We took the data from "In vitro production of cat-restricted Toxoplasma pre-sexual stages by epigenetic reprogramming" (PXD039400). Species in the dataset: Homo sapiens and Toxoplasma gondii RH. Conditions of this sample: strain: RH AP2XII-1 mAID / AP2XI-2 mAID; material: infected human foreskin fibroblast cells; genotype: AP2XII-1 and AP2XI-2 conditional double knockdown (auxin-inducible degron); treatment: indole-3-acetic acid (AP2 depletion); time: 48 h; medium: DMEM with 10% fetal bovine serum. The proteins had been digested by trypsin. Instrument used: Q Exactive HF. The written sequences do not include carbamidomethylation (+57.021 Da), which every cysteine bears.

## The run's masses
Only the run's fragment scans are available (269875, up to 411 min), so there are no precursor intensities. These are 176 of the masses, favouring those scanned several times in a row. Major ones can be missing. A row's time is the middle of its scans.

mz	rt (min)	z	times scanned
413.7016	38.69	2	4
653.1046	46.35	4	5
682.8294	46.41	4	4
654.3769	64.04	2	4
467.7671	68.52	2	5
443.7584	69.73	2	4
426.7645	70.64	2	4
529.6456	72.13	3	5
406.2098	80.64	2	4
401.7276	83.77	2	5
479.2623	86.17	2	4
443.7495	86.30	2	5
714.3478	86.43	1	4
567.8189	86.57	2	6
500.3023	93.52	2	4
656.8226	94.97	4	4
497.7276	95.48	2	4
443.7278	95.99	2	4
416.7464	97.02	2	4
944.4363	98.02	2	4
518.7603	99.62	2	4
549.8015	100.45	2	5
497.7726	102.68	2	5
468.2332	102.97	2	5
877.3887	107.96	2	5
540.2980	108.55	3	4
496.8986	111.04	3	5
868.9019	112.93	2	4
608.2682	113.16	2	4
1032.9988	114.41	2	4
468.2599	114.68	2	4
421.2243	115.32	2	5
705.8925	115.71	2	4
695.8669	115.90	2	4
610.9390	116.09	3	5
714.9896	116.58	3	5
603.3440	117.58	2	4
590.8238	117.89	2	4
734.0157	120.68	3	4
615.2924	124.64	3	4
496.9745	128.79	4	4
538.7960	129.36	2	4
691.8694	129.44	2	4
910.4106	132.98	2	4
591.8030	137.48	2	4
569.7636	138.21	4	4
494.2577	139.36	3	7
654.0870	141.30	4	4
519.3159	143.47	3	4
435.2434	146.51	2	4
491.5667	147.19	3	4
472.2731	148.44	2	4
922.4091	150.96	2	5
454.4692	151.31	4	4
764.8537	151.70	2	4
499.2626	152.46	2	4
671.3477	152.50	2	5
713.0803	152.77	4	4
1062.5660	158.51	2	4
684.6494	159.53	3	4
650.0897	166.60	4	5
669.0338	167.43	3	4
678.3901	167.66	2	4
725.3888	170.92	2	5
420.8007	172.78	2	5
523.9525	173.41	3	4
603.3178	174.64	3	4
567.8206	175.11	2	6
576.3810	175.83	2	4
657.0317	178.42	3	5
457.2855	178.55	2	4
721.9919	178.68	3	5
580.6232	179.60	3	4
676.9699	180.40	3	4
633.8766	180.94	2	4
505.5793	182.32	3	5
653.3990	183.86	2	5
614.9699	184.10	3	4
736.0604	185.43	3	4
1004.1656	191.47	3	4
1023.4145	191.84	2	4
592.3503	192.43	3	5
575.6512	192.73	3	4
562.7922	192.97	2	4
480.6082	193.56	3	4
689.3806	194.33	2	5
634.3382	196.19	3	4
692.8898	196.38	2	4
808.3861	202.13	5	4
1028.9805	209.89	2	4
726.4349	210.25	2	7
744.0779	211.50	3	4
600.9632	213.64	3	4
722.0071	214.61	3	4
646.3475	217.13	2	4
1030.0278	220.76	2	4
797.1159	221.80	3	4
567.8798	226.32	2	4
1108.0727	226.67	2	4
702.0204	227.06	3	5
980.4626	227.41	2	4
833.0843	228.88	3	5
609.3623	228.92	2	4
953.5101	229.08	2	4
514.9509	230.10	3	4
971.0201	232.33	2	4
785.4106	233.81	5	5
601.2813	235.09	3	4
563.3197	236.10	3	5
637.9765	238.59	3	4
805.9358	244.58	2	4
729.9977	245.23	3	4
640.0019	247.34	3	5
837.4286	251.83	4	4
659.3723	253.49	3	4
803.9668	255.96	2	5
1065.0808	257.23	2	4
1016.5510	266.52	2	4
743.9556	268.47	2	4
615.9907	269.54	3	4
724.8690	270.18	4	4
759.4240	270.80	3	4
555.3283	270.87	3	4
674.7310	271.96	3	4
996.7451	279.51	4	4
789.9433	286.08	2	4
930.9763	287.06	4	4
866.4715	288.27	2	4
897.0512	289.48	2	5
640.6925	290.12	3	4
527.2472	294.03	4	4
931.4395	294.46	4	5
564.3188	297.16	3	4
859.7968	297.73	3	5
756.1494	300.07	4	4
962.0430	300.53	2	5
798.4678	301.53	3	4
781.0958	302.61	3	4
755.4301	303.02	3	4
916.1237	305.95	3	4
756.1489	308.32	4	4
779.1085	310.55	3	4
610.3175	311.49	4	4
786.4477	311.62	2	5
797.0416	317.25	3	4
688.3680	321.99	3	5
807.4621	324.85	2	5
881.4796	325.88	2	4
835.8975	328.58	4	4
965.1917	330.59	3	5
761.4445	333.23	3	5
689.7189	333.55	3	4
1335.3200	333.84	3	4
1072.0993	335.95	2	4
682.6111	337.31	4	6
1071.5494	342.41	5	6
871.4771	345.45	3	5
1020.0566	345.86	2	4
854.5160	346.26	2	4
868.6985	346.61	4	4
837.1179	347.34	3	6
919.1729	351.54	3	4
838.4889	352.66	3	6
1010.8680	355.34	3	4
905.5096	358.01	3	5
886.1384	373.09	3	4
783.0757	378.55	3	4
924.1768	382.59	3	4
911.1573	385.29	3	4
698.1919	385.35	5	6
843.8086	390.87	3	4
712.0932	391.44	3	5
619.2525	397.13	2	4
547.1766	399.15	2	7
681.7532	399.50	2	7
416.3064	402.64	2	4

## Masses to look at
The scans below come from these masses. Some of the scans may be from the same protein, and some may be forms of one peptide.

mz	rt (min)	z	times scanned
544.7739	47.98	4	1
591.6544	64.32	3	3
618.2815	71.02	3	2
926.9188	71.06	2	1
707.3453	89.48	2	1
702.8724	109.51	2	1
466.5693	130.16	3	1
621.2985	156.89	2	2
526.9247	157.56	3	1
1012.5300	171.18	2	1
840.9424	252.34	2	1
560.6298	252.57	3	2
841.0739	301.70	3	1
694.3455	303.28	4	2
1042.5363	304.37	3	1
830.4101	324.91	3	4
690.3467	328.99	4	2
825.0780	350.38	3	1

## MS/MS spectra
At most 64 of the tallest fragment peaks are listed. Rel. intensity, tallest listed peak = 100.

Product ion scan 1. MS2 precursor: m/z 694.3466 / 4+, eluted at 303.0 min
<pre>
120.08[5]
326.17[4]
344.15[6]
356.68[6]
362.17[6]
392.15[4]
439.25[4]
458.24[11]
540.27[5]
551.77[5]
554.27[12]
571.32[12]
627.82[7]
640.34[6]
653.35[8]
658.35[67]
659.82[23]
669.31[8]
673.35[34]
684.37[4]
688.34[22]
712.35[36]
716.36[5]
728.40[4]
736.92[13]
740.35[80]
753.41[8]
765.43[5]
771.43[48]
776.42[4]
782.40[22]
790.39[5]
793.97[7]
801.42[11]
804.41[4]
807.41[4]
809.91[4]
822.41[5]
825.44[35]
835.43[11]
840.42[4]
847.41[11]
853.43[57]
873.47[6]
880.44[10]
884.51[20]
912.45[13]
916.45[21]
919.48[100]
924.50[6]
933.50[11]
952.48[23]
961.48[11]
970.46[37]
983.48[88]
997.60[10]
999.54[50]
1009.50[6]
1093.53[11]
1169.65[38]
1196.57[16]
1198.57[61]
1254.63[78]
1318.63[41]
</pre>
Interpretation: ERGPNWIVEDFLPTHPFFVNM[Oxidation]GR
Conf.: strong
Runners-up: none
Protein: Cg8 family protein (BN1205_072080, B9PLQ5, Toxoplasma gondii)
Annotated peaks:
y(8)-CH4SO+	919.48
y(8)+	983.48
b(6)+	740.35
y(11)-CH4SO+	1254.63
b(7)+	853.43
y(11)+	1318.63
a(6)+	712.35
a(7)+	825.44
y(11)++	659.82
b(10)+	1196.57
b(5)+	554.27
y(16)++	961.48
b(7)-H2O+	835.43
y(14)++	847.41
y(11)-CH4SO++	627.82
b(17)-H2O++	1009.50
b(6)-NH3++	362.17
int. VED	344.15
y(12)++	716.36
imm. F	120.08
y(12)-CH4SO++	684.37
int. EDF	392.15
Looks chimeric with: LPIDVDEMGIDLLSLSSHK [z=3] - b(4)+ 439.25, y(4)+ 458.24, y(5)+ 571.32, b(6)+ 653.35, y(6)+ 658.35, y(7)+ 771.43, b(7)+ 782.40, b(9)+ 970.46, y(9)+ 999.54, y(11)+ 1169.65, b(11)+ 1198.57

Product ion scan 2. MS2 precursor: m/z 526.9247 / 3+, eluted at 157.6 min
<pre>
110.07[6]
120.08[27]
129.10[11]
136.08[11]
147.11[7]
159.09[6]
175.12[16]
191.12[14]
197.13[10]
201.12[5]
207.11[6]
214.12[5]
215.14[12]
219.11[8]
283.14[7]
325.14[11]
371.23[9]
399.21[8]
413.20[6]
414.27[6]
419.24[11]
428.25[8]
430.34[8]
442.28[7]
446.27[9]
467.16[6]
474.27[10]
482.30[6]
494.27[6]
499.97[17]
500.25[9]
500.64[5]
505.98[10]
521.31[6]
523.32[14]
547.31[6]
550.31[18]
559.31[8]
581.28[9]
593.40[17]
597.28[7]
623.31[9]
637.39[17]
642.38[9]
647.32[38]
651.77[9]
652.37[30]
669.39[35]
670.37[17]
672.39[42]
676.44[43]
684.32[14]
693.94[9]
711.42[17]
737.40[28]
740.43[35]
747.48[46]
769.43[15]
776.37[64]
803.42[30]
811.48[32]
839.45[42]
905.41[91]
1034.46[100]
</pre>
Interpretation: AFAAALEEEFTSHR
Conf.: very strong
Runners-up: none
Protein: Origin recognition complex subunit (TGRH88_008840, A0A7J6KD55, Toxoplasma gondii)
Annotated peaks:
y(8)+	1034.46
y(7)+	905.41
y(6)+	776.37
y(5)+	647.32
imm. F	120.08
y(1)+	175.12
a(2)+	191.12
y(3)+	399.21
b(2)+	219.11
imm. H	110.07
int. AAA	214.12

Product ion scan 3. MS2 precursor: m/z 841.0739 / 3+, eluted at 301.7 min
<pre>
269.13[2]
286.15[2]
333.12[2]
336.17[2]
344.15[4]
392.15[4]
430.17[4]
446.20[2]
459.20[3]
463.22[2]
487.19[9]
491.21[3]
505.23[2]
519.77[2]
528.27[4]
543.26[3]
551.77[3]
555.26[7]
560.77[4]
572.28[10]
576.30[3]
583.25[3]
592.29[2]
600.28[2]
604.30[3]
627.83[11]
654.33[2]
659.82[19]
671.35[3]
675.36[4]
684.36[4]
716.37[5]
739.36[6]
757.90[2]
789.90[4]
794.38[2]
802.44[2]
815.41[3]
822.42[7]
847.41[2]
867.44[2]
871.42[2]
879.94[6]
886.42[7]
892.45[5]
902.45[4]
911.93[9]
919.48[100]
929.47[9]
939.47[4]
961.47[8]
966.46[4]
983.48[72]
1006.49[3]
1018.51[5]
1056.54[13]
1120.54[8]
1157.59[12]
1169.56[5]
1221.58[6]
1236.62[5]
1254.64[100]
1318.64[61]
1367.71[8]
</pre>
Relative to scan 1, the neutral mass is about 253.16 Da lighter. The peaks in common include scan 1's y(8)+, y(11)+, y(11)++, y(12)++, y(14)++ and y(16)++. Moved by the same mass: scan 1's b(6)+ to 487.19 (b(4)+ here), b(7)+ to 600.28 (b(5)+ here).
Interpretation: GPNW[Dioxidation]IVEDFLPTHPFFVNM[Oxidation]GR
Conf.: strong
Runners-up: none
Protein: Cg8 family protein (BN1205_072080, B9PLQ5, Toxoplasma gondii)
Annotated peaks:
y(8)-CH4SO+	919.48
y(11)-CH4SO+	1254.64
y(8)+	983.48
y(11)+	1318.64
y(11)++	659.82
y(9)-CH4SO+	1056.54
y(10)-CH4SO+	1157.59
y(11)-CH4SO++	627.83
a(5)+	572.28
y(16)-CH4SO++	929.47
y(15)++	911.93
b(4)+	487.19
y(16)++	961.47
y(9)+	1120.54
y(7)+	886.42
y(15)-CH4SO++	879.94
y(10)+	1221.58
y(6)+	739.36
y(12)++	716.37
y(6)-CH4SO+	675.36
y(9)++	560.77
y(12)-CH4SO++	684.36
int. VED	344.15
int. PNW[Dioxidation]	430.17
y(13)++	789.90
int. EDF	392.15
y(14)-CH4SO++	815.41
int. VEDF	491.21
b(17)-NH3++	1006.49
b(5)-NH3+	583.25
int. PNW[Dioxidation]I	543.26
a(4)+	459.20
b(3)+	269.13
int. NW[Dioxidation]I	446.20
int. EDFL	505.23
y(14)++	847.41
int. PTH	336.17
y(5)+	592.29
y(13)-CH4SO++	757.90
b(5)+	600.28

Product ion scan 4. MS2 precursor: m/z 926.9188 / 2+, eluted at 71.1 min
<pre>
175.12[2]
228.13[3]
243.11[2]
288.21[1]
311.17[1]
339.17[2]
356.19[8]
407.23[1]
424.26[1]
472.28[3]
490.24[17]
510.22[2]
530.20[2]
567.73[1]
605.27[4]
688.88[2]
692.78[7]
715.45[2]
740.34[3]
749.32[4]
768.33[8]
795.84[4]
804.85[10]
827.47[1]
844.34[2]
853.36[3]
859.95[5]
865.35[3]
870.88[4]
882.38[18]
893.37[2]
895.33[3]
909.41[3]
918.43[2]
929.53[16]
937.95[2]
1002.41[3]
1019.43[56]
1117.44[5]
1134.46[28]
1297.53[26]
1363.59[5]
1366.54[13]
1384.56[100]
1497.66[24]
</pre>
Interpretation: LNQISYDHNYDWER
Conf.: very strong
Runners-up: none
Protein: Cg8 family protein (BN1205_072080, B9PLQ5, Toxoplasma gondii)
Annotated peaks:
y(10)+	1384.56
y(7)+	1019.43
y(8)+	1134.46
y(9)+	1297.53
y(11)+	1497.66
y(6)+	882.38
y(3)+	490.24
y(10)-H2O+	1366.54
y(12)-NH3++	804.85
b(3)+	356.19
y(5)+	768.33
y(10)++	692.78
b(11)+	1363.59
y(8)-NH3+	1117.44
y(4)+	605.27
y(11)++	749.32
y(6)-NH3+	865.35
y(7)-NH3+	1002.41
b(2)+	228.13
y(7)++	510.22
int. NQ	243.11
int. YDHN	530.20
b(3)-NH3+	339.17
y(1)+	175.12
y(8)++	567.73

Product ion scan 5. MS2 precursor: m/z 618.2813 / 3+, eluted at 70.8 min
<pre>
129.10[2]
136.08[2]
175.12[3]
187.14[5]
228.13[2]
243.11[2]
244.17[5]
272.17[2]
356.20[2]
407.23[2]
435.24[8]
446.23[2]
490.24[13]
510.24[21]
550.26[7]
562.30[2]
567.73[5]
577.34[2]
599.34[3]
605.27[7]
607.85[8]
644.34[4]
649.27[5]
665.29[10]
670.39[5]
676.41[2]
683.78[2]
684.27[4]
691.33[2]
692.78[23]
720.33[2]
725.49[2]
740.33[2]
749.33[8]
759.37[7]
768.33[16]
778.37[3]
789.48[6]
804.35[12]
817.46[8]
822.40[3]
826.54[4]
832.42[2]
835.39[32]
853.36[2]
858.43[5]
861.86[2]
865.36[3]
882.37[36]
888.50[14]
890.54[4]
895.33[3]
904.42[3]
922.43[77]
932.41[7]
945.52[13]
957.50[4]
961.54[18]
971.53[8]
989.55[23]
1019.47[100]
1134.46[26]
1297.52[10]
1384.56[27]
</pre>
Same neutral mass as scan 4, at another charge and at about the same time. Recurring here: scan 4's y(5)+, y(6)+, y(8)+, y(8)++, y(9)+, y(10)+, y(10)++ and y(11)++.
Interpretation: LNQISYDHNYDWER
Conf.: very strong
Runners-up: none
Protein: Cg8 family protein (BN1205_072080, B9PLQ5, Toxoplasma gondii)
Annotated peaks:
y(6)+	882.37
y(10)+	1384.56
y(8)+	1134.46
y(10)++	692.78
y(5)+	768.33
y(3)+	490.24
y(12)-H2O++	804.35
y(9)+	1297.52
y(11)++	749.33
y(4)+	605.27
y(8)++	567.73
y(9)++	649.27
y(10)-NH3++	684.27
y(6)-NH3+	865.36
y(1)+	175.12
y(10)-H2O++	683.78
b(3)+	356.20
y(13)-NH3++	861.86
imm. Y	136.08
b(2)+	228.13
y(11)-H2O++	740.33
Looks chimeric with: TLPSGLDDYPR [z=2] - y(2)+ 272.17, y(3)+ 435.24, y(4)+ 550.26, y(5)+ 665.29, y(6)+ 778.37, y(7)+ 835.39, y(8)+ 922.43

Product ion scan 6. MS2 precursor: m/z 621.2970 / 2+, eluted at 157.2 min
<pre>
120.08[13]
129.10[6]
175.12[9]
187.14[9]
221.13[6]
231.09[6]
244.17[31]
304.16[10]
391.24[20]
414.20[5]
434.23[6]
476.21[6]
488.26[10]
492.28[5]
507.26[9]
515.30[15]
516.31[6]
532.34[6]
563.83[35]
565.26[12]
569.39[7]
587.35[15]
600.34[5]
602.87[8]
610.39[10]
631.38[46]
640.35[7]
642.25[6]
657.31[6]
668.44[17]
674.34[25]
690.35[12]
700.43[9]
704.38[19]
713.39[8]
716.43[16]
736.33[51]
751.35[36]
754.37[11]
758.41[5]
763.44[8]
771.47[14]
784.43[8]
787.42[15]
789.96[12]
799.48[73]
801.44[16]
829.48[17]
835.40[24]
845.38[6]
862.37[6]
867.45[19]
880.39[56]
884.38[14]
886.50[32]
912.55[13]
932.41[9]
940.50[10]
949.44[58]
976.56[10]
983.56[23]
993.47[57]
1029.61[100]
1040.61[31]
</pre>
Interpretation: FTIEWMEASK
Conf.: very strong
Runners-up: none
Protein: Cg8 family protein (BN1205_072080, B9PLQ5, Toxoplasma gondii)
Annotated peaks:
y(8)+	993.47
y(7)+	880.39
y(6)+	751.35
imm. F	120.08
y(5)+	565.26
y(4)+	434.23
y(1)-H2O+	129.10
y(7)-H2O+	862.37
a(2)+	221.13
Looks chimeric with: KELLFPAINVNDCVTK [z=3] - y(4)+ 507.26, b(5)+ 631.38, y(6)+ 736.33, b(7)+ 799.48, y(7)+ 835.40, b(8)+ 912.55, y(8)+ 949.44

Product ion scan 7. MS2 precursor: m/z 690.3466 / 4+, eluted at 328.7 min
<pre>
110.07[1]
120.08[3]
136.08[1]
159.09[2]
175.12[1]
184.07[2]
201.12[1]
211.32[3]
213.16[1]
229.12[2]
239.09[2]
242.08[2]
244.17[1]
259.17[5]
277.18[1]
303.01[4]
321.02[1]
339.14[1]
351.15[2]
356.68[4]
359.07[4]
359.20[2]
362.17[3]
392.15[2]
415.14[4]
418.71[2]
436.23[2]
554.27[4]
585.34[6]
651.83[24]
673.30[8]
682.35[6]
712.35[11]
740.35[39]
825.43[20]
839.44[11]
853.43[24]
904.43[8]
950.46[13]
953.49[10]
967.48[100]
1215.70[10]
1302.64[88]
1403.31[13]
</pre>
Compared with scan 1, this peptide measures about 16.00 Da lighter. Recurring here: that scan's b(5)+, b(6)+ and b(7)+. Shifted by that mass, divided by the ion's charge: scan 1's y(8)+ to 967.48, y(11)+ to 1302.64, y(11)++ to 651.83.
Interpretation: ERGPNWIVEDFLPTHPFFVNMGR
Conf.: strong
Runners-up: none
Protein: Cg8 family protein (BN1205_072080, B9PLQ5, Toxoplasma gondii)
Annotated peaks:
y(8)+	967.48
y(11)+	1302.64
b(6)+	740.35
y(11)++	651.83
b(7)+	853.43
a(7)+	825.43
y(8)-NH3+	950.46
a(6)+	712.35
b(5)+	554.27
imm. F	120.08
b(6)-NH3++	362.17
b(7)-NH3++	418.71
imm. W	159.09
int. VE	229.12
int. VE-CO	201.12
y(1)+	175.12
int. IV	213.16
imm. H	110.07

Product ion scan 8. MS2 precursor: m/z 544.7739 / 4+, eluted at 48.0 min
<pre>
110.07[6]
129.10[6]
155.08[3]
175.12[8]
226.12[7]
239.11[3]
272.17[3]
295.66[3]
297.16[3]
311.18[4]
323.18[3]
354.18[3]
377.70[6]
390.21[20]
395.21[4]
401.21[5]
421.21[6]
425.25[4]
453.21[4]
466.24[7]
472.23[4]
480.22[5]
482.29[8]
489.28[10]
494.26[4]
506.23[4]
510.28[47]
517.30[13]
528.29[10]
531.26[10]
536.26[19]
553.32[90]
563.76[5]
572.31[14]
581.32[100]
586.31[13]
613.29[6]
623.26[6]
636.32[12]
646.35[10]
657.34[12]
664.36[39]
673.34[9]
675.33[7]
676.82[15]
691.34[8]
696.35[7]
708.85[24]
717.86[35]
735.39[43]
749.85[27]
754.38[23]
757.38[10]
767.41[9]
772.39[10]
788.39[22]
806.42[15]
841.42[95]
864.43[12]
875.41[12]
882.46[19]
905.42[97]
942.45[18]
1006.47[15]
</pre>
Interpretation: RPAAGGAPGAAGVHTPGDM[Oxidation]VGASR
Conf.: strong
Runners-up: none
Protein: Putative N6-adenosine-methyltransferase (TGRH88_082410, A0A7J6K7C6, Toxoplasma gondii)
Annotated peaks:
b(7)+	581.32
y(9)+	905.42
y(9)-CH4SO+	841.42
a(7)+	553.32
b(6)+	510.28
b(9)+	735.39
y(16)-CH4SO++	717.86
y(16)++	749.85
y(4)+	390.21
b(10)+	806.42
y(10)+	1006.47
y(14)-H2O++	676.82
y(6)+	636.32
y(5)+	489.28
y(1)+	175.12
a(6)+	482.29
int. GAP	226.12
y(9)-CH4SO++	421.21
y(12)-NH3++	613.29
imm. H	110.07
y(11)-NH3++	563.76
y(9)++	453.21
b(10)-NH3++	395.21
int. PAAG	297.16
int. PAAGG	354.18

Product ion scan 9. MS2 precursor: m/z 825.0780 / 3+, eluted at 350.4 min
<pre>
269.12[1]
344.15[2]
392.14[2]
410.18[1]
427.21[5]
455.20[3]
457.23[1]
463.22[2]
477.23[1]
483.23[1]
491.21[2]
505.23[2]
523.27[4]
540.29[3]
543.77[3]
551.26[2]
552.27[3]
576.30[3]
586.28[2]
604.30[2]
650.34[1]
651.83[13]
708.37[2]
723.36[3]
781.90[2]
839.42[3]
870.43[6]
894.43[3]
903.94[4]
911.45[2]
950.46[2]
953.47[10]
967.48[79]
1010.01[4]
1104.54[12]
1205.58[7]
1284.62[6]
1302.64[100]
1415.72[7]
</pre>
Relative to scan 7, the neutral mass is about 285.15 Da lighter. Recurring here: scan 7's y(8)+, y(11)+ and y(11)++. Moved by the same mass: that scan's b(5)+ to 269.12 (b(3)+ here), b(6)+ to 455.20 (b(4)+ here).
Interpretation: GPNWIVEDFLPTHPFFVNMGR
Conf.: very strong
Runners-up: none
Protein: Cg8 family protein (BN1205_072080, B9PLQ5, Toxoplasma gondii)
Annotated peaks:
y(11)+	1302.64
y(8)+	967.48
y(11)++	651.83
y(9)+	1104.54
y(16)++	953.47
y(10)+	1205.58
y(12)+	1415.72
y(7)+	870.43
y(11)-H2O+	1284.62
y(7)-NH3++	427.21
y(17)++	1010.01
y(15)++	903.94
y(6)+	723.36
b(4)+	455.20
y(14)++	839.42
y(5)+	576.30
int. VED	344.15
y(13)++	781.90
b(5)-NH3+	551.26
int. VEDF	491.21
int. EDF	392.14
y(12)++	708.37
int. EDFL	505.23
y(8)-NH3+	950.46
b(6)-NH3+	650.34
y(4)+	477.23
b(3)+	269.12
int. IVED	457.23

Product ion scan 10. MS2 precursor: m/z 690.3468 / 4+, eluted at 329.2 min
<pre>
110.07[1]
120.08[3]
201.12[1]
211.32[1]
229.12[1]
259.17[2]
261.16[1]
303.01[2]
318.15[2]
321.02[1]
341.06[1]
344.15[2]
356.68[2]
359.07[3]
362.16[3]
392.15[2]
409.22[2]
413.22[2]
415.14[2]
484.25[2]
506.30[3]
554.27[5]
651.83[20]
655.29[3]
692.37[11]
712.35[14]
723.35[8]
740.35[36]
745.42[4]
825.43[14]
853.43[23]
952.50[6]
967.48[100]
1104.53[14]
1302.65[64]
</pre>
The same precursor as scan 7. Recurring here: that scan's b(5)+, b(6)+, b(7)+, y(8)+, y(11)+ and y(11)++.
Interpretation: ERGPNWIVEDFLPTHPFFVNMGR
Conf.: strong
Runners-up: none
Protein: Cg8 family protein (BN1205_072080, B9PLQ5, Toxoplasma gondii)
Annotated peaks:
y(8)+	967.48
y(11)+	1302.65
b(6)+	740.35
b(7)+	853.43
y(11)++	651.83
a(6)+	712.35
y(9)+	1104.53
y(6)+	723.35
b(8)+	952.50
b(5)+	554.27
b(6)-NH3++	362.16
imm. F	120.08
int. VED	344.15
int. EDF	392.15
y(8)++	484.25
int. FL	261.16
int. VE-CO	201.12
imm. H	110.07
int. VE	229.12

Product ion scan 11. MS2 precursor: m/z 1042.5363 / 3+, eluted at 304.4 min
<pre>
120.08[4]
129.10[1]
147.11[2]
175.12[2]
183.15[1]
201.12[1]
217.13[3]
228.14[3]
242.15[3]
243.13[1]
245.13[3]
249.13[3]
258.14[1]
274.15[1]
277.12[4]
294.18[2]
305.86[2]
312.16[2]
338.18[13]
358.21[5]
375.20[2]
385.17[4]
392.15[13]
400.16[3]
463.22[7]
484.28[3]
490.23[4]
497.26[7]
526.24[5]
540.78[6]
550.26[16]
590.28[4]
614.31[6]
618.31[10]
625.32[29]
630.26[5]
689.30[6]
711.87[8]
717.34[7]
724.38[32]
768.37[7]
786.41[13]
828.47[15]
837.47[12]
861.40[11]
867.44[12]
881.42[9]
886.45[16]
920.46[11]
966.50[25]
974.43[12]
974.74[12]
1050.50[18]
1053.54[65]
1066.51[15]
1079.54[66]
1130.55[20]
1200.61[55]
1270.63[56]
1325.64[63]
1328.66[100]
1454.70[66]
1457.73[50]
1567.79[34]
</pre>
Interpretation: VVPPPPPPPAVDGGPFFEGAFSELVGAHAGGR
Conf.: strong
Runners-up: none
Protein: Putative N6-adenosine-methyltransferase (TGRH88_082410, A0A7J6K7C6, Toxoplasma gondii)
Annotated peaks:
y(14)+	1328.66
y(11)+	1053.54
y(12)+	1200.61
y(15)+	1457.73
y(8)+	724.38
y(7)+	625.32
y(10)+	966.50
y(9)+	837.47
y(17)-H2O++	867.44
y(5)+	497.26
imm. F	120.08
int. VGA	228.14
int. VPP	294.18
y(1)+	175.12

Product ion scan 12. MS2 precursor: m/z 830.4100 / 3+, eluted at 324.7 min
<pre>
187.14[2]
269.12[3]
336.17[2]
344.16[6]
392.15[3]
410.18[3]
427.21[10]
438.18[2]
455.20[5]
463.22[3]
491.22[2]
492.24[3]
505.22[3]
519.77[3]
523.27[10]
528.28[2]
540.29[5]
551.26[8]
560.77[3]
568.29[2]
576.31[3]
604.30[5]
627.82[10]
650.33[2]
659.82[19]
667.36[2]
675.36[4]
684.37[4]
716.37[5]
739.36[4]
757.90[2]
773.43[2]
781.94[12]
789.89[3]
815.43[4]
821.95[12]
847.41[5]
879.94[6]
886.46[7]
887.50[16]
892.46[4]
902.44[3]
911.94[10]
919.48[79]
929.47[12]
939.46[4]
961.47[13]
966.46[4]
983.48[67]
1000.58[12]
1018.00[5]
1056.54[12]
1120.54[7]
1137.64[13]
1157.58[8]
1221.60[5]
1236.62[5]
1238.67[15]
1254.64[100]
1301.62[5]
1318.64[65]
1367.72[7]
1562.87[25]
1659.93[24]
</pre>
Compared with scan 9, the neutral mass is about 16.00 Da heavier. The peaks in common include scan 9's b(3)+ and b(4)+. Shifted by that mass, divided by the ion's charge: scan 9's y(6)+ to 739.36, y(8)+ to 983.48, y(9)+ to 1120.54, y(11)+ to 1318.64, y(11)++ to 659.82.
Interpretation: GPNWIVEDFLPTHPFFVNM[Oxidation]GR
Conf.: very strong
Runners-up: none
Protein: Cg8 family protein (BN1205_072080, B9PLQ5, Toxoplasma gondii)
Annotated peaks:
y(11)-CH4SO+	1254.64
y(8)-CH4SO+	919.48
y(8)+	983.48
y(11)+	1318.64
y(11)++	659.82
y(16)++	961.47
y(9)-CH4SO+	1056.54
y(16)-CH4SO++	929.47
y(15)++	911.94
y(11)-CH4SO++	627.82
a(4)+	427.21
b(5)-NH3+	551.26
y(12)-CH4SO+	1367.72
y(9)+	1120.54
y(15)-CH4SO++	879.94
y(12)++	716.37
y(14)++	847.41
y(11)-NH3+	1301.62
b(4)+	455.20
a(5)+	540.29
y(17)++	1018.00
y(6)+	739.36
y(12)-CH4SO++	684.37
y(6)-CH4SO+	675.36
y(8)-NH3+	966.46
y(9)++	560.77
b(3)+	269.12
int. EDF	392.15
y(8)++	492.24
b(6)-NH3+	650.33
b(5)+	568.29
b(4)-NH3+	438.18
int. WIVE	528.28
b(6)+	667.36
int. PTH	336.17

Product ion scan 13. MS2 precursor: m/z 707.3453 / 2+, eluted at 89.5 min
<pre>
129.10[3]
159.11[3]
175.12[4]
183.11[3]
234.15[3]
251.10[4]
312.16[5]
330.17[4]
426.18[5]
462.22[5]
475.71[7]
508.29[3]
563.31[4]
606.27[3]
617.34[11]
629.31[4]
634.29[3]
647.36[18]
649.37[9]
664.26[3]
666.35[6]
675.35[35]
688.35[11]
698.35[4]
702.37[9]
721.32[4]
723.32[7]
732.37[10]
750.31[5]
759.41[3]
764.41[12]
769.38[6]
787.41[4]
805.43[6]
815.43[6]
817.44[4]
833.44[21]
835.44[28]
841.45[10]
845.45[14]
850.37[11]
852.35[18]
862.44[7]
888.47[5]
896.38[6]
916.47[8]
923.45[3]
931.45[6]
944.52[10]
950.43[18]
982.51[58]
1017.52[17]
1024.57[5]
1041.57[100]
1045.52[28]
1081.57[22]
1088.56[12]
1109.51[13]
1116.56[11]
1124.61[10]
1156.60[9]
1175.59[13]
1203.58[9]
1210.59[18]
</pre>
Interpretation: RFTIEWM[Oxidation]EASK
Conf.: strong
Runners-up: none
Protein: Cg8 family protein (BN1205_072080, B9PLQ5, Toxoplasma gondii)
Annotated peaks:
p-CH4SO++	675.35
b(8)-CH4SO+	1045.52
b(6)+	833.44
b(5)+	647.36
b(8)+	1109.51
b(10)-CH4SO+	1203.58
b(7)-CH4SO+	916.47
b(6)-H2O+	815.43
y(7)+	896.38
y(6)-NH3+	750.31
p-H2O++	698.35
b(10)++	634.29
y(2)+	234.15
y(1)-H2O+	129.10

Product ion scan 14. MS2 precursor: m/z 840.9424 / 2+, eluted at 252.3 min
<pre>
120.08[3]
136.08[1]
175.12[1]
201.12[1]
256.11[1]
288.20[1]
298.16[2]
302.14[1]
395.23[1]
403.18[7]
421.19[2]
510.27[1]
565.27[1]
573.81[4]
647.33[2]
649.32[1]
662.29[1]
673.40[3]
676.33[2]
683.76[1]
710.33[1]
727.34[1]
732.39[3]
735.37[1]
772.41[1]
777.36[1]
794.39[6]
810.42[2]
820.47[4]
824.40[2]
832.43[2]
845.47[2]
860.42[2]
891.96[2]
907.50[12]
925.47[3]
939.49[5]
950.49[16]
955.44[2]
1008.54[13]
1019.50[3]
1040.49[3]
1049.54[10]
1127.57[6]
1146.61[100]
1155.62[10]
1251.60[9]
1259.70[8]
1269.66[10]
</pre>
Interpretation: WSFLPVGVFHTAYR at M+1
Conf.: very strong
Runners-up: none
Protein: Cg8 family protein (BN1205_072080, B9PLQ5, Toxoplasma gondii)
Annotated peaks:
y(10)+	1146.61
y(8)+	950.49
y(11)+	1259.70
b(3)-H2O+	403.18
y(6)+	794.39
y(10)++	573.81
imm. F	120.08
y(5)+	647.33
b(3)+	421.19
y(6)-NH3+	777.36
y(4)+	510.27
b(2)-H2O+	256.11
y(1)+	175.12
imm. Y	136.08

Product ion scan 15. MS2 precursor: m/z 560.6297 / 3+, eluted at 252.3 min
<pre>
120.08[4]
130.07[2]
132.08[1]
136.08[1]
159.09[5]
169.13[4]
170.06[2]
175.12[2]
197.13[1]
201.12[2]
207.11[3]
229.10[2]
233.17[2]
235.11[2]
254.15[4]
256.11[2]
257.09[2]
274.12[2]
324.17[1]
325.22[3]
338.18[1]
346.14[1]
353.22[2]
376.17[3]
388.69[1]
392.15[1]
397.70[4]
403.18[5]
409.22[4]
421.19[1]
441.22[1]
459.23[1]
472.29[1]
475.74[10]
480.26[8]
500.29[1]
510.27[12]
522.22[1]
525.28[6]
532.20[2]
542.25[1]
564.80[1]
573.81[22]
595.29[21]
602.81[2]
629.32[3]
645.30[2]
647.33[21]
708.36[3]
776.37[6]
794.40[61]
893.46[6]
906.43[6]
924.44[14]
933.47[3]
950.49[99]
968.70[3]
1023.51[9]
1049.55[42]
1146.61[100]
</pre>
Interpretation: WSFLPVGVFHTAYR
Conf.: very strong
Runners-up: none
Protein: Cg8 family protein (BN1205_072080, B9PLQ5, Toxoplasma gondii)
Annotated peaks:
y(10)+	1146.61
y(8)+	950.49
y(6)+	794.40
y(9)+	1049.55
y(10)++	573.81
y(5)+	647.33
y(4)+	510.27
y(8)++	475.74
y(9)++	525.28
y(7)+	893.46
imm. W	159.09
b(3)-H2O+	403.18
imm. F	120.08
y(3)+	409.22
int. PV-CO	169.13
int. PVG	254.15
y(6)++	397.70
y(5)-H2O+	629.32
y(8)-NH3+	933.47
int. SF-CO	207.11
int. SF	235.11
b(2)-H2O+	256.11
int. PVGV	353.22
b(2)+	274.12
y(1)+	175.12
int. PV	197.13
int. PVGVF	500.29
y(10)-H2O++	564.80
y(6)-H2O++	388.69
y(2)+	338.18
imm. Y	136.08
y(5)++	324.17
b(3)+	421.19

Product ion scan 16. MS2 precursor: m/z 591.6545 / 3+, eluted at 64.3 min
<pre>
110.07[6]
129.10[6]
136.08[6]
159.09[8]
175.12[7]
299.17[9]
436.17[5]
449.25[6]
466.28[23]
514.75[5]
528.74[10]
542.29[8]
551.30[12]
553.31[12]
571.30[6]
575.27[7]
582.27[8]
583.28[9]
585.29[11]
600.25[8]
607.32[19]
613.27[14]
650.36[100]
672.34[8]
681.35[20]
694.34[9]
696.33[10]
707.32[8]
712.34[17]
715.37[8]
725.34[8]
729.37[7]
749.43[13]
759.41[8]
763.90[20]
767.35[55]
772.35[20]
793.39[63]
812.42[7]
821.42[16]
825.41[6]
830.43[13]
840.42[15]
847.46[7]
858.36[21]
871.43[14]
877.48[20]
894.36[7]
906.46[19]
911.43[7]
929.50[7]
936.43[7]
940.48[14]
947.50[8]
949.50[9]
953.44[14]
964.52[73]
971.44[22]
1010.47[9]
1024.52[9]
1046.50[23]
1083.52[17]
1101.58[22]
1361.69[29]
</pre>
Interpretation: IANLPYHSQVPSPPPR
Conf.: very strong
Runners-up: none
Protein: Cg8 family protein (BN1205_072080, B9PLQ5, Toxoplasma gondii)
Annotated peaks:
y(6)+	650.36
y(9)+	964.52
y(12)+	1361.69
y(4)+	466.28
y(10)+	1101.58
y(12)++	681.35
y(8)+	877.48
int. PYHSQV	712.34
y(15)-H2O++	821.42
int. PYHSQ	613.27
y(15)++	830.43
y(7)+	749.43
y(10)++	551.30
y(5)+	553.31
b(9)+	1024.52
b(3)+	299.17
y(12)-H2O++	672.34
y(9)-NH3+	947.50
y(10)-H2O++	542.29
y(13)-NH3++	729.37
y(1)+	175.12
y(4)-NH3+	449.25
imm. H	110.07
imm. Y	136.08

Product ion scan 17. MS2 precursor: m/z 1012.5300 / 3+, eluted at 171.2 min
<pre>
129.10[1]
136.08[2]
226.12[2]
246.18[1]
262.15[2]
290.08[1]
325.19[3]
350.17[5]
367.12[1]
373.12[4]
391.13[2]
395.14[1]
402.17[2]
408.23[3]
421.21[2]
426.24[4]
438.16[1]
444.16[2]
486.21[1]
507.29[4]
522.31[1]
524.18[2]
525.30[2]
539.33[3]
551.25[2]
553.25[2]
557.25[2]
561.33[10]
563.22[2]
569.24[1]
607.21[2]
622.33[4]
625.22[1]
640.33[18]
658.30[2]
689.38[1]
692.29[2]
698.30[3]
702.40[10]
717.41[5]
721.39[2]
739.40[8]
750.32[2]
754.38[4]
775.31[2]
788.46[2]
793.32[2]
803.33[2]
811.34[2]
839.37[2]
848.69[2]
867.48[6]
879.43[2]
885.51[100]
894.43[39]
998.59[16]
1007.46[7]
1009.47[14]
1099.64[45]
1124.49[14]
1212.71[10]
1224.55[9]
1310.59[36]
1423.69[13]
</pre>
Interpretation: unidentified
Several fragments fit a peptide of similar m/z: SVYACETITIPAGVTVDVK [z=2] - y(2)+ 246.18, b(3)+ 350.17, y(5)+ 561.33, y(7)+ 717.41, y(8)+ 788.46, y(9)+ 885.51, y(10)+ 998.59, y(11)+ 1099.64, y(12)+ 1212.71

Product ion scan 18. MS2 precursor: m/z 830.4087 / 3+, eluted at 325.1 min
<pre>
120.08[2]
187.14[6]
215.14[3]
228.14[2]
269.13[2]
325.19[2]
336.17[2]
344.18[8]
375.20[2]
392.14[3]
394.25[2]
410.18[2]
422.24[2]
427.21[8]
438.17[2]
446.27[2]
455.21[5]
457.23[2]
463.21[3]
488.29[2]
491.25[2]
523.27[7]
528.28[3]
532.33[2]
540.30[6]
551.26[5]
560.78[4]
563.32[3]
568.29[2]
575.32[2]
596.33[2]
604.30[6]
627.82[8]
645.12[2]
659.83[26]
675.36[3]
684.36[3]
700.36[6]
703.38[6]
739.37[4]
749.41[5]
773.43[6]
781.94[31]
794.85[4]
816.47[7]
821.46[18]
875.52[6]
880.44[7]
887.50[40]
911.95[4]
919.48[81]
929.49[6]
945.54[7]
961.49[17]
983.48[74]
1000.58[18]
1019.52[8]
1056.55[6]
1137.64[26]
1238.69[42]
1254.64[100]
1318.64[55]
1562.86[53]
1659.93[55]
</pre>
The same precursor as scan 12 and at about the same time. The peaks in common include scan 12's b(5)+, y(6)+, y(8)+, y(9)++, y(11)+, y(11)++, y(15)++ and y(16)++.
Interpretation: GPNWIVEDFLPTHPFFVNM[Oxidation]GR
Conf.: strong
Runners-up: none
Protein: Cg8 family protein (BN1205_072080, B9PLQ5, Toxoplasma gondii)
Annotated peaks:
y(11)-CH4SO+	1254.64
y(8)-CH4SO+	919.48
y(8)+	983.48
y(11)+	1318.64
y(11)++	659.83
y(16)++	961.49
y(11)-CH4SO++	627.82
a(4)+	427.21
y(9)-CH4SO+	1056.55
a(5)+	540.30
b(5)-NH3+	551.26
b(4)+	455.21
y(9)++	560.78
y(15)++	911.95
y(6)+	739.37
int. WIVE	528.28
y(6)-CH4SO+	675.36
int. EDF	392.14
b(3)+	269.13
b(4)-NH3+	438.17
b(5)+	568.29
int. IVED	457.23
int. PTH	336.17
imm. F	120.08

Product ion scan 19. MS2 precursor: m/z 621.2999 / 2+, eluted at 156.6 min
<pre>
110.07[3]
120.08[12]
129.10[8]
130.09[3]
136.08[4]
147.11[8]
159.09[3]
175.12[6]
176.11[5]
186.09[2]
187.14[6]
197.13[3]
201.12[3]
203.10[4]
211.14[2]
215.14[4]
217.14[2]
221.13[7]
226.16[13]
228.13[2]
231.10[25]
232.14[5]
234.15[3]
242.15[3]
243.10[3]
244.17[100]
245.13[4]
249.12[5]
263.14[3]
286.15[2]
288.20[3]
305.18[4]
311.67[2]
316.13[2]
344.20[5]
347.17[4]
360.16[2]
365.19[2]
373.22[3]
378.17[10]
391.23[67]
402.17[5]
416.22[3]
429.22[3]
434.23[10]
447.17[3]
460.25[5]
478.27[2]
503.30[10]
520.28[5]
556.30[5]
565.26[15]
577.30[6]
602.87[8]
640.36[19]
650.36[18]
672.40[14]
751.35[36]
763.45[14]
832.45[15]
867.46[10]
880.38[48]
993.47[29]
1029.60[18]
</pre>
Same precursor as scan 6. Recurring here: that scan's y(4)+, y(5)+, y(6)+, y(7)+ and y(8)+.
Interpretation: FTIEWMEASK
Conf.: very strong
Runners-up: none
Protein: Cg8 family protein (BN1205_072080, B9PLQ5, Toxoplasma gondii)
Annotated peaks:
y(7)+	880.38
y(6)+	751.35
y(8)+	993.47
y(5)+	565.26
imm. F	120.08
y(4)+	434.23
y(1)+	147.11
y(1)-H2O+	129.10
a(2)+	221.13
b(2)+	249.12
b(3)-H2O+	344.20
y(3)+	305.18
int. EWM	447.17
imm. W	159.09
int. IEW	429.22
y(2)+	234.15
y(4)-H2O+	416.22
y(1)-NH3+	130.09
Looks chimeric with: APIRPDIVNFVHTNLR [z=3] - y(1)+ 175.12, y(2)+ 288.20, y(4)+ 503.30, y(5)+ 640.36, b(6)+ 650.36, b(7)+ 763.45

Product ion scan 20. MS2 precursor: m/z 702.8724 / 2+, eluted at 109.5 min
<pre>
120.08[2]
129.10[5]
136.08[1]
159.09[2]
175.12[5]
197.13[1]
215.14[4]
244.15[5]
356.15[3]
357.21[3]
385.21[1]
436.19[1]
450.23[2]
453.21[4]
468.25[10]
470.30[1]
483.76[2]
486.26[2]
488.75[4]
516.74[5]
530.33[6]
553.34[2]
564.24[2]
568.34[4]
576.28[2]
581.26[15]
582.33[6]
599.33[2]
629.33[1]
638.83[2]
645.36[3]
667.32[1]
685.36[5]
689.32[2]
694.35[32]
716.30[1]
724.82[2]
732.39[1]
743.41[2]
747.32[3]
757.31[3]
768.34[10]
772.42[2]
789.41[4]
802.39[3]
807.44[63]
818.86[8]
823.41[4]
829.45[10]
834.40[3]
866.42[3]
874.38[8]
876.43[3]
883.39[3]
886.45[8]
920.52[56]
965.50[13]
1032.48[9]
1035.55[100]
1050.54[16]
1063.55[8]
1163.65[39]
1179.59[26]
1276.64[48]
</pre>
Interpretation: KPEELYDIIER
Conf.: very strong
Runners-up: none
Protein: Putative N6-adenosine-methyltransferase (TGRH88_082410, A0A7J6K7C6, Toxoplasma gondii)
Annotated peaks:
y(10)+	1276.64
p-NH3++	694.35
y(9)+	1179.59
y(8)+	1050.54
y(4)+	530.33
y(1)+	175.12
int. PEELYD	747.32
y(5)+	645.36
int. PEE	356.15
y(10)++	638.83
imm. Y	136.08

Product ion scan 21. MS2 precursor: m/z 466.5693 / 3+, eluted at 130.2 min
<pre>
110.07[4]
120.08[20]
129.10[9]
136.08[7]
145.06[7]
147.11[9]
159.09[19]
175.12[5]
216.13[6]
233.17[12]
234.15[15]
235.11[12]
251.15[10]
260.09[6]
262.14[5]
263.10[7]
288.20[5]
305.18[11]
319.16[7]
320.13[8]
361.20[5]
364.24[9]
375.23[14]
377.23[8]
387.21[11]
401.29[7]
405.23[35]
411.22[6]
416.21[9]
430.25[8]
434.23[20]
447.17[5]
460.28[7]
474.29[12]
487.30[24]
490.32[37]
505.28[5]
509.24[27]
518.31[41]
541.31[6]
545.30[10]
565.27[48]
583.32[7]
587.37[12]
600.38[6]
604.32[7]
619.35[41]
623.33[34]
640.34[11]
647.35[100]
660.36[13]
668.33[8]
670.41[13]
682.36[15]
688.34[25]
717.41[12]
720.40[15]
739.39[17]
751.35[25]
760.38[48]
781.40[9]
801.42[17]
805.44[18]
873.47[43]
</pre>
Relative to scan 19, this peptide measures about 156.10 Da heavier. The peaks in common include that scan's y(1)+, y(2)+, y(3)+, y(4)+, y(5)+ and y(6)+. Moved by the same mass: that scan's b(2)+ to 405.23 (b(3)+ here).
Interpretation: RFTIEWMEASK
Conf.: very strong
Runners-up: none
Protein: Cg8 family protein (BN1205_072080, B9PLQ5, Toxoplasma gondii)
Annotated peaks:
b(5)+	647.35
y(5)+	565.27
b(4)+	518.31
a(4)+	490.32
b(3)+	405.23
y(6)+	751.35
y(4)+	434.23
imm. F	120.08
imm. W	159.09
y(2)+	234.15
y(3)+	305.18
b(3)-H2O+	387.21
y(1)-H2O+	129.10
y(1)+	147.11
y(4)-H2O+	416.21
a(3)+	377.23
y(2)-H2O+	216.13

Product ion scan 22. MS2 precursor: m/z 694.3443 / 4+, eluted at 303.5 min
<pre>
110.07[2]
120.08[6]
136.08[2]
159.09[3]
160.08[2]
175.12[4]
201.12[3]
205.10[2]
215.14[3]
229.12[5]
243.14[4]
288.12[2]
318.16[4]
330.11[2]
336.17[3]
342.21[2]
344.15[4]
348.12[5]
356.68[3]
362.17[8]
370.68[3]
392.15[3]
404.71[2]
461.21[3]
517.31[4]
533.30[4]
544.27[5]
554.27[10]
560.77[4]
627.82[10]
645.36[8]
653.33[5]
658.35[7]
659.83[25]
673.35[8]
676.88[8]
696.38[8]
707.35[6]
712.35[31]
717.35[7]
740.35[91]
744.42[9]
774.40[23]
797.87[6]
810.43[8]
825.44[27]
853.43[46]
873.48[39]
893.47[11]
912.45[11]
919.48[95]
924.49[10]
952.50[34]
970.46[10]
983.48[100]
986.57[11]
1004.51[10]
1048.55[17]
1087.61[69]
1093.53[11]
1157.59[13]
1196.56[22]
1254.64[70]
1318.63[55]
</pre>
The same precursor as scan 1. Shared peaks include that scan's b(5)+, b(6)+, b(7)+, b(10)+, y(8)+, y(11)+ and y(11)++.
Interpretation: ERGPNWIVEDFLPTHPFFVNM[Oxidation]GR
Conf.: strong
Runners-up: none
Protein: Cg8 family protein (BN1205_072080, B9PLQ5, Toxoplasma gondii)
Annotated peaks:
y(8)+	983.48
y(8)-CH4SO+	919.48
b(6)+	740.35
y(11)-CH4SO+	1254.64
y(11)+	1318.63
b(7)+	853.43
b(8)+	952.50
a(6)+	712.35
a(7)+	825.44
y(11)++	659.83
b(10)+	1196.56
y(10)-CH4SO+	1157.59
b(5)+	554.27
y(11)-CH4SO++	627.82
b(6)-NH3++	362.17
y(12)-H2O++	707.35
imm. F	120.08
int. VE	229.12
int. VED	344.15
y(1)+	175.12
y(9)++	560.77
int. PTH-H2O	318.16
int. VE-CO	201.12
int. EDF	392.15
b(6)++	370.68
imm. W	159.09
int. PTH	336.17
imm. H	110.07

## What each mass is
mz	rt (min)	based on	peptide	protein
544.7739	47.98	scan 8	RPAAGGAPGAAGVHTPGDM[Oxidation]VGASR	Putative N6-adenosine-methyltransferase (A0A7J6K7C6)
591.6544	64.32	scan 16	IANLPYHSQVPSPPPR	Cg8 family protein (B9PLQ5)
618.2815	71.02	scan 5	LNQISYDHNYDWER	Cg8 family protein (B9PLQ5)
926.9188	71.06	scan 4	LNQISYDHNYDWER	Cg8 family protein (B9PLQ5)
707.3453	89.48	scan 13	RFTIEWM[Oxidation]EASK	Cg8 family protein (B9PLQ5)
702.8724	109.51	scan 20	KPEELYDIIER	Putative N6-adenosine-methyltransferase (A0A7J6K7C6)
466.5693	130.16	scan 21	RFTIEWMEASK	Cg8 family protein (B9PLQ5)
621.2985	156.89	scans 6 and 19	FTIEWMEASK	Cg8 family protein (B9PLQ5)
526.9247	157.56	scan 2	AFAAALEEEFTSHR	Origin recognition complex subunit (A0A7J6KD55)
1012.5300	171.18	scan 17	not assigned	-
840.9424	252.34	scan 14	WSFLPVGVFHTAYR at M+1	Cg8 family protein (B9PLQ5)
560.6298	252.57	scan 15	WSFLPVGVFHTAYR	Cg8 family protein (B9PLQ5)
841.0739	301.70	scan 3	GPNW[Dioxidation]IVEDFLPTHPFFVNM[Oxidation]GR	Cg8 family protein (B9PLQ5)
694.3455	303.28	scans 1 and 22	ERGPNWIVEDFLPTHPFFVNM[Oxidation]GR	Cg8 family protein (B9PLQ5)
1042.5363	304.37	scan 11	VVPPPPPPPAVDGGPFFEGAFSELVGAHAGGR	Putative N6-adenosine-methyltransferase (A0A7J6K7C6)
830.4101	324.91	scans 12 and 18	GPNWIVEDFLPTHPFFVNM[Oxidation]GR	Cg8 family protein (B9PLQ5)
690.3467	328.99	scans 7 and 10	ERGPNWIVEDFLPTHPFFVNMGR	Cg8 family protein (B9PLQ5)
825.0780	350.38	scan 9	GPNWIVEDFLPTHPFFVNMGR	Cg8 family protein (B9PLQ5)

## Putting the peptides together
- Scans 1, 3, 4, 5, 6, 7, 9, 10, 12, 13, 14, 15, 16, 18, 19, 21 and 22: 7 peptides of Cg8 family protein (BN1205_072080, B9PLQ5, Toxoplasma gondii). These scans cover residues 29-44, 57-84, 133-143 and 164-186 of its 204 residues.
- Scans 8, 11 and 20: 3 peptides of Putative N6-adenosine-methyltransferase (TGRH88_082410, A0A7J6K7C6, Toxoplasma gondii). These scans cover residues 109-164 and 430-440 of its 525 residues.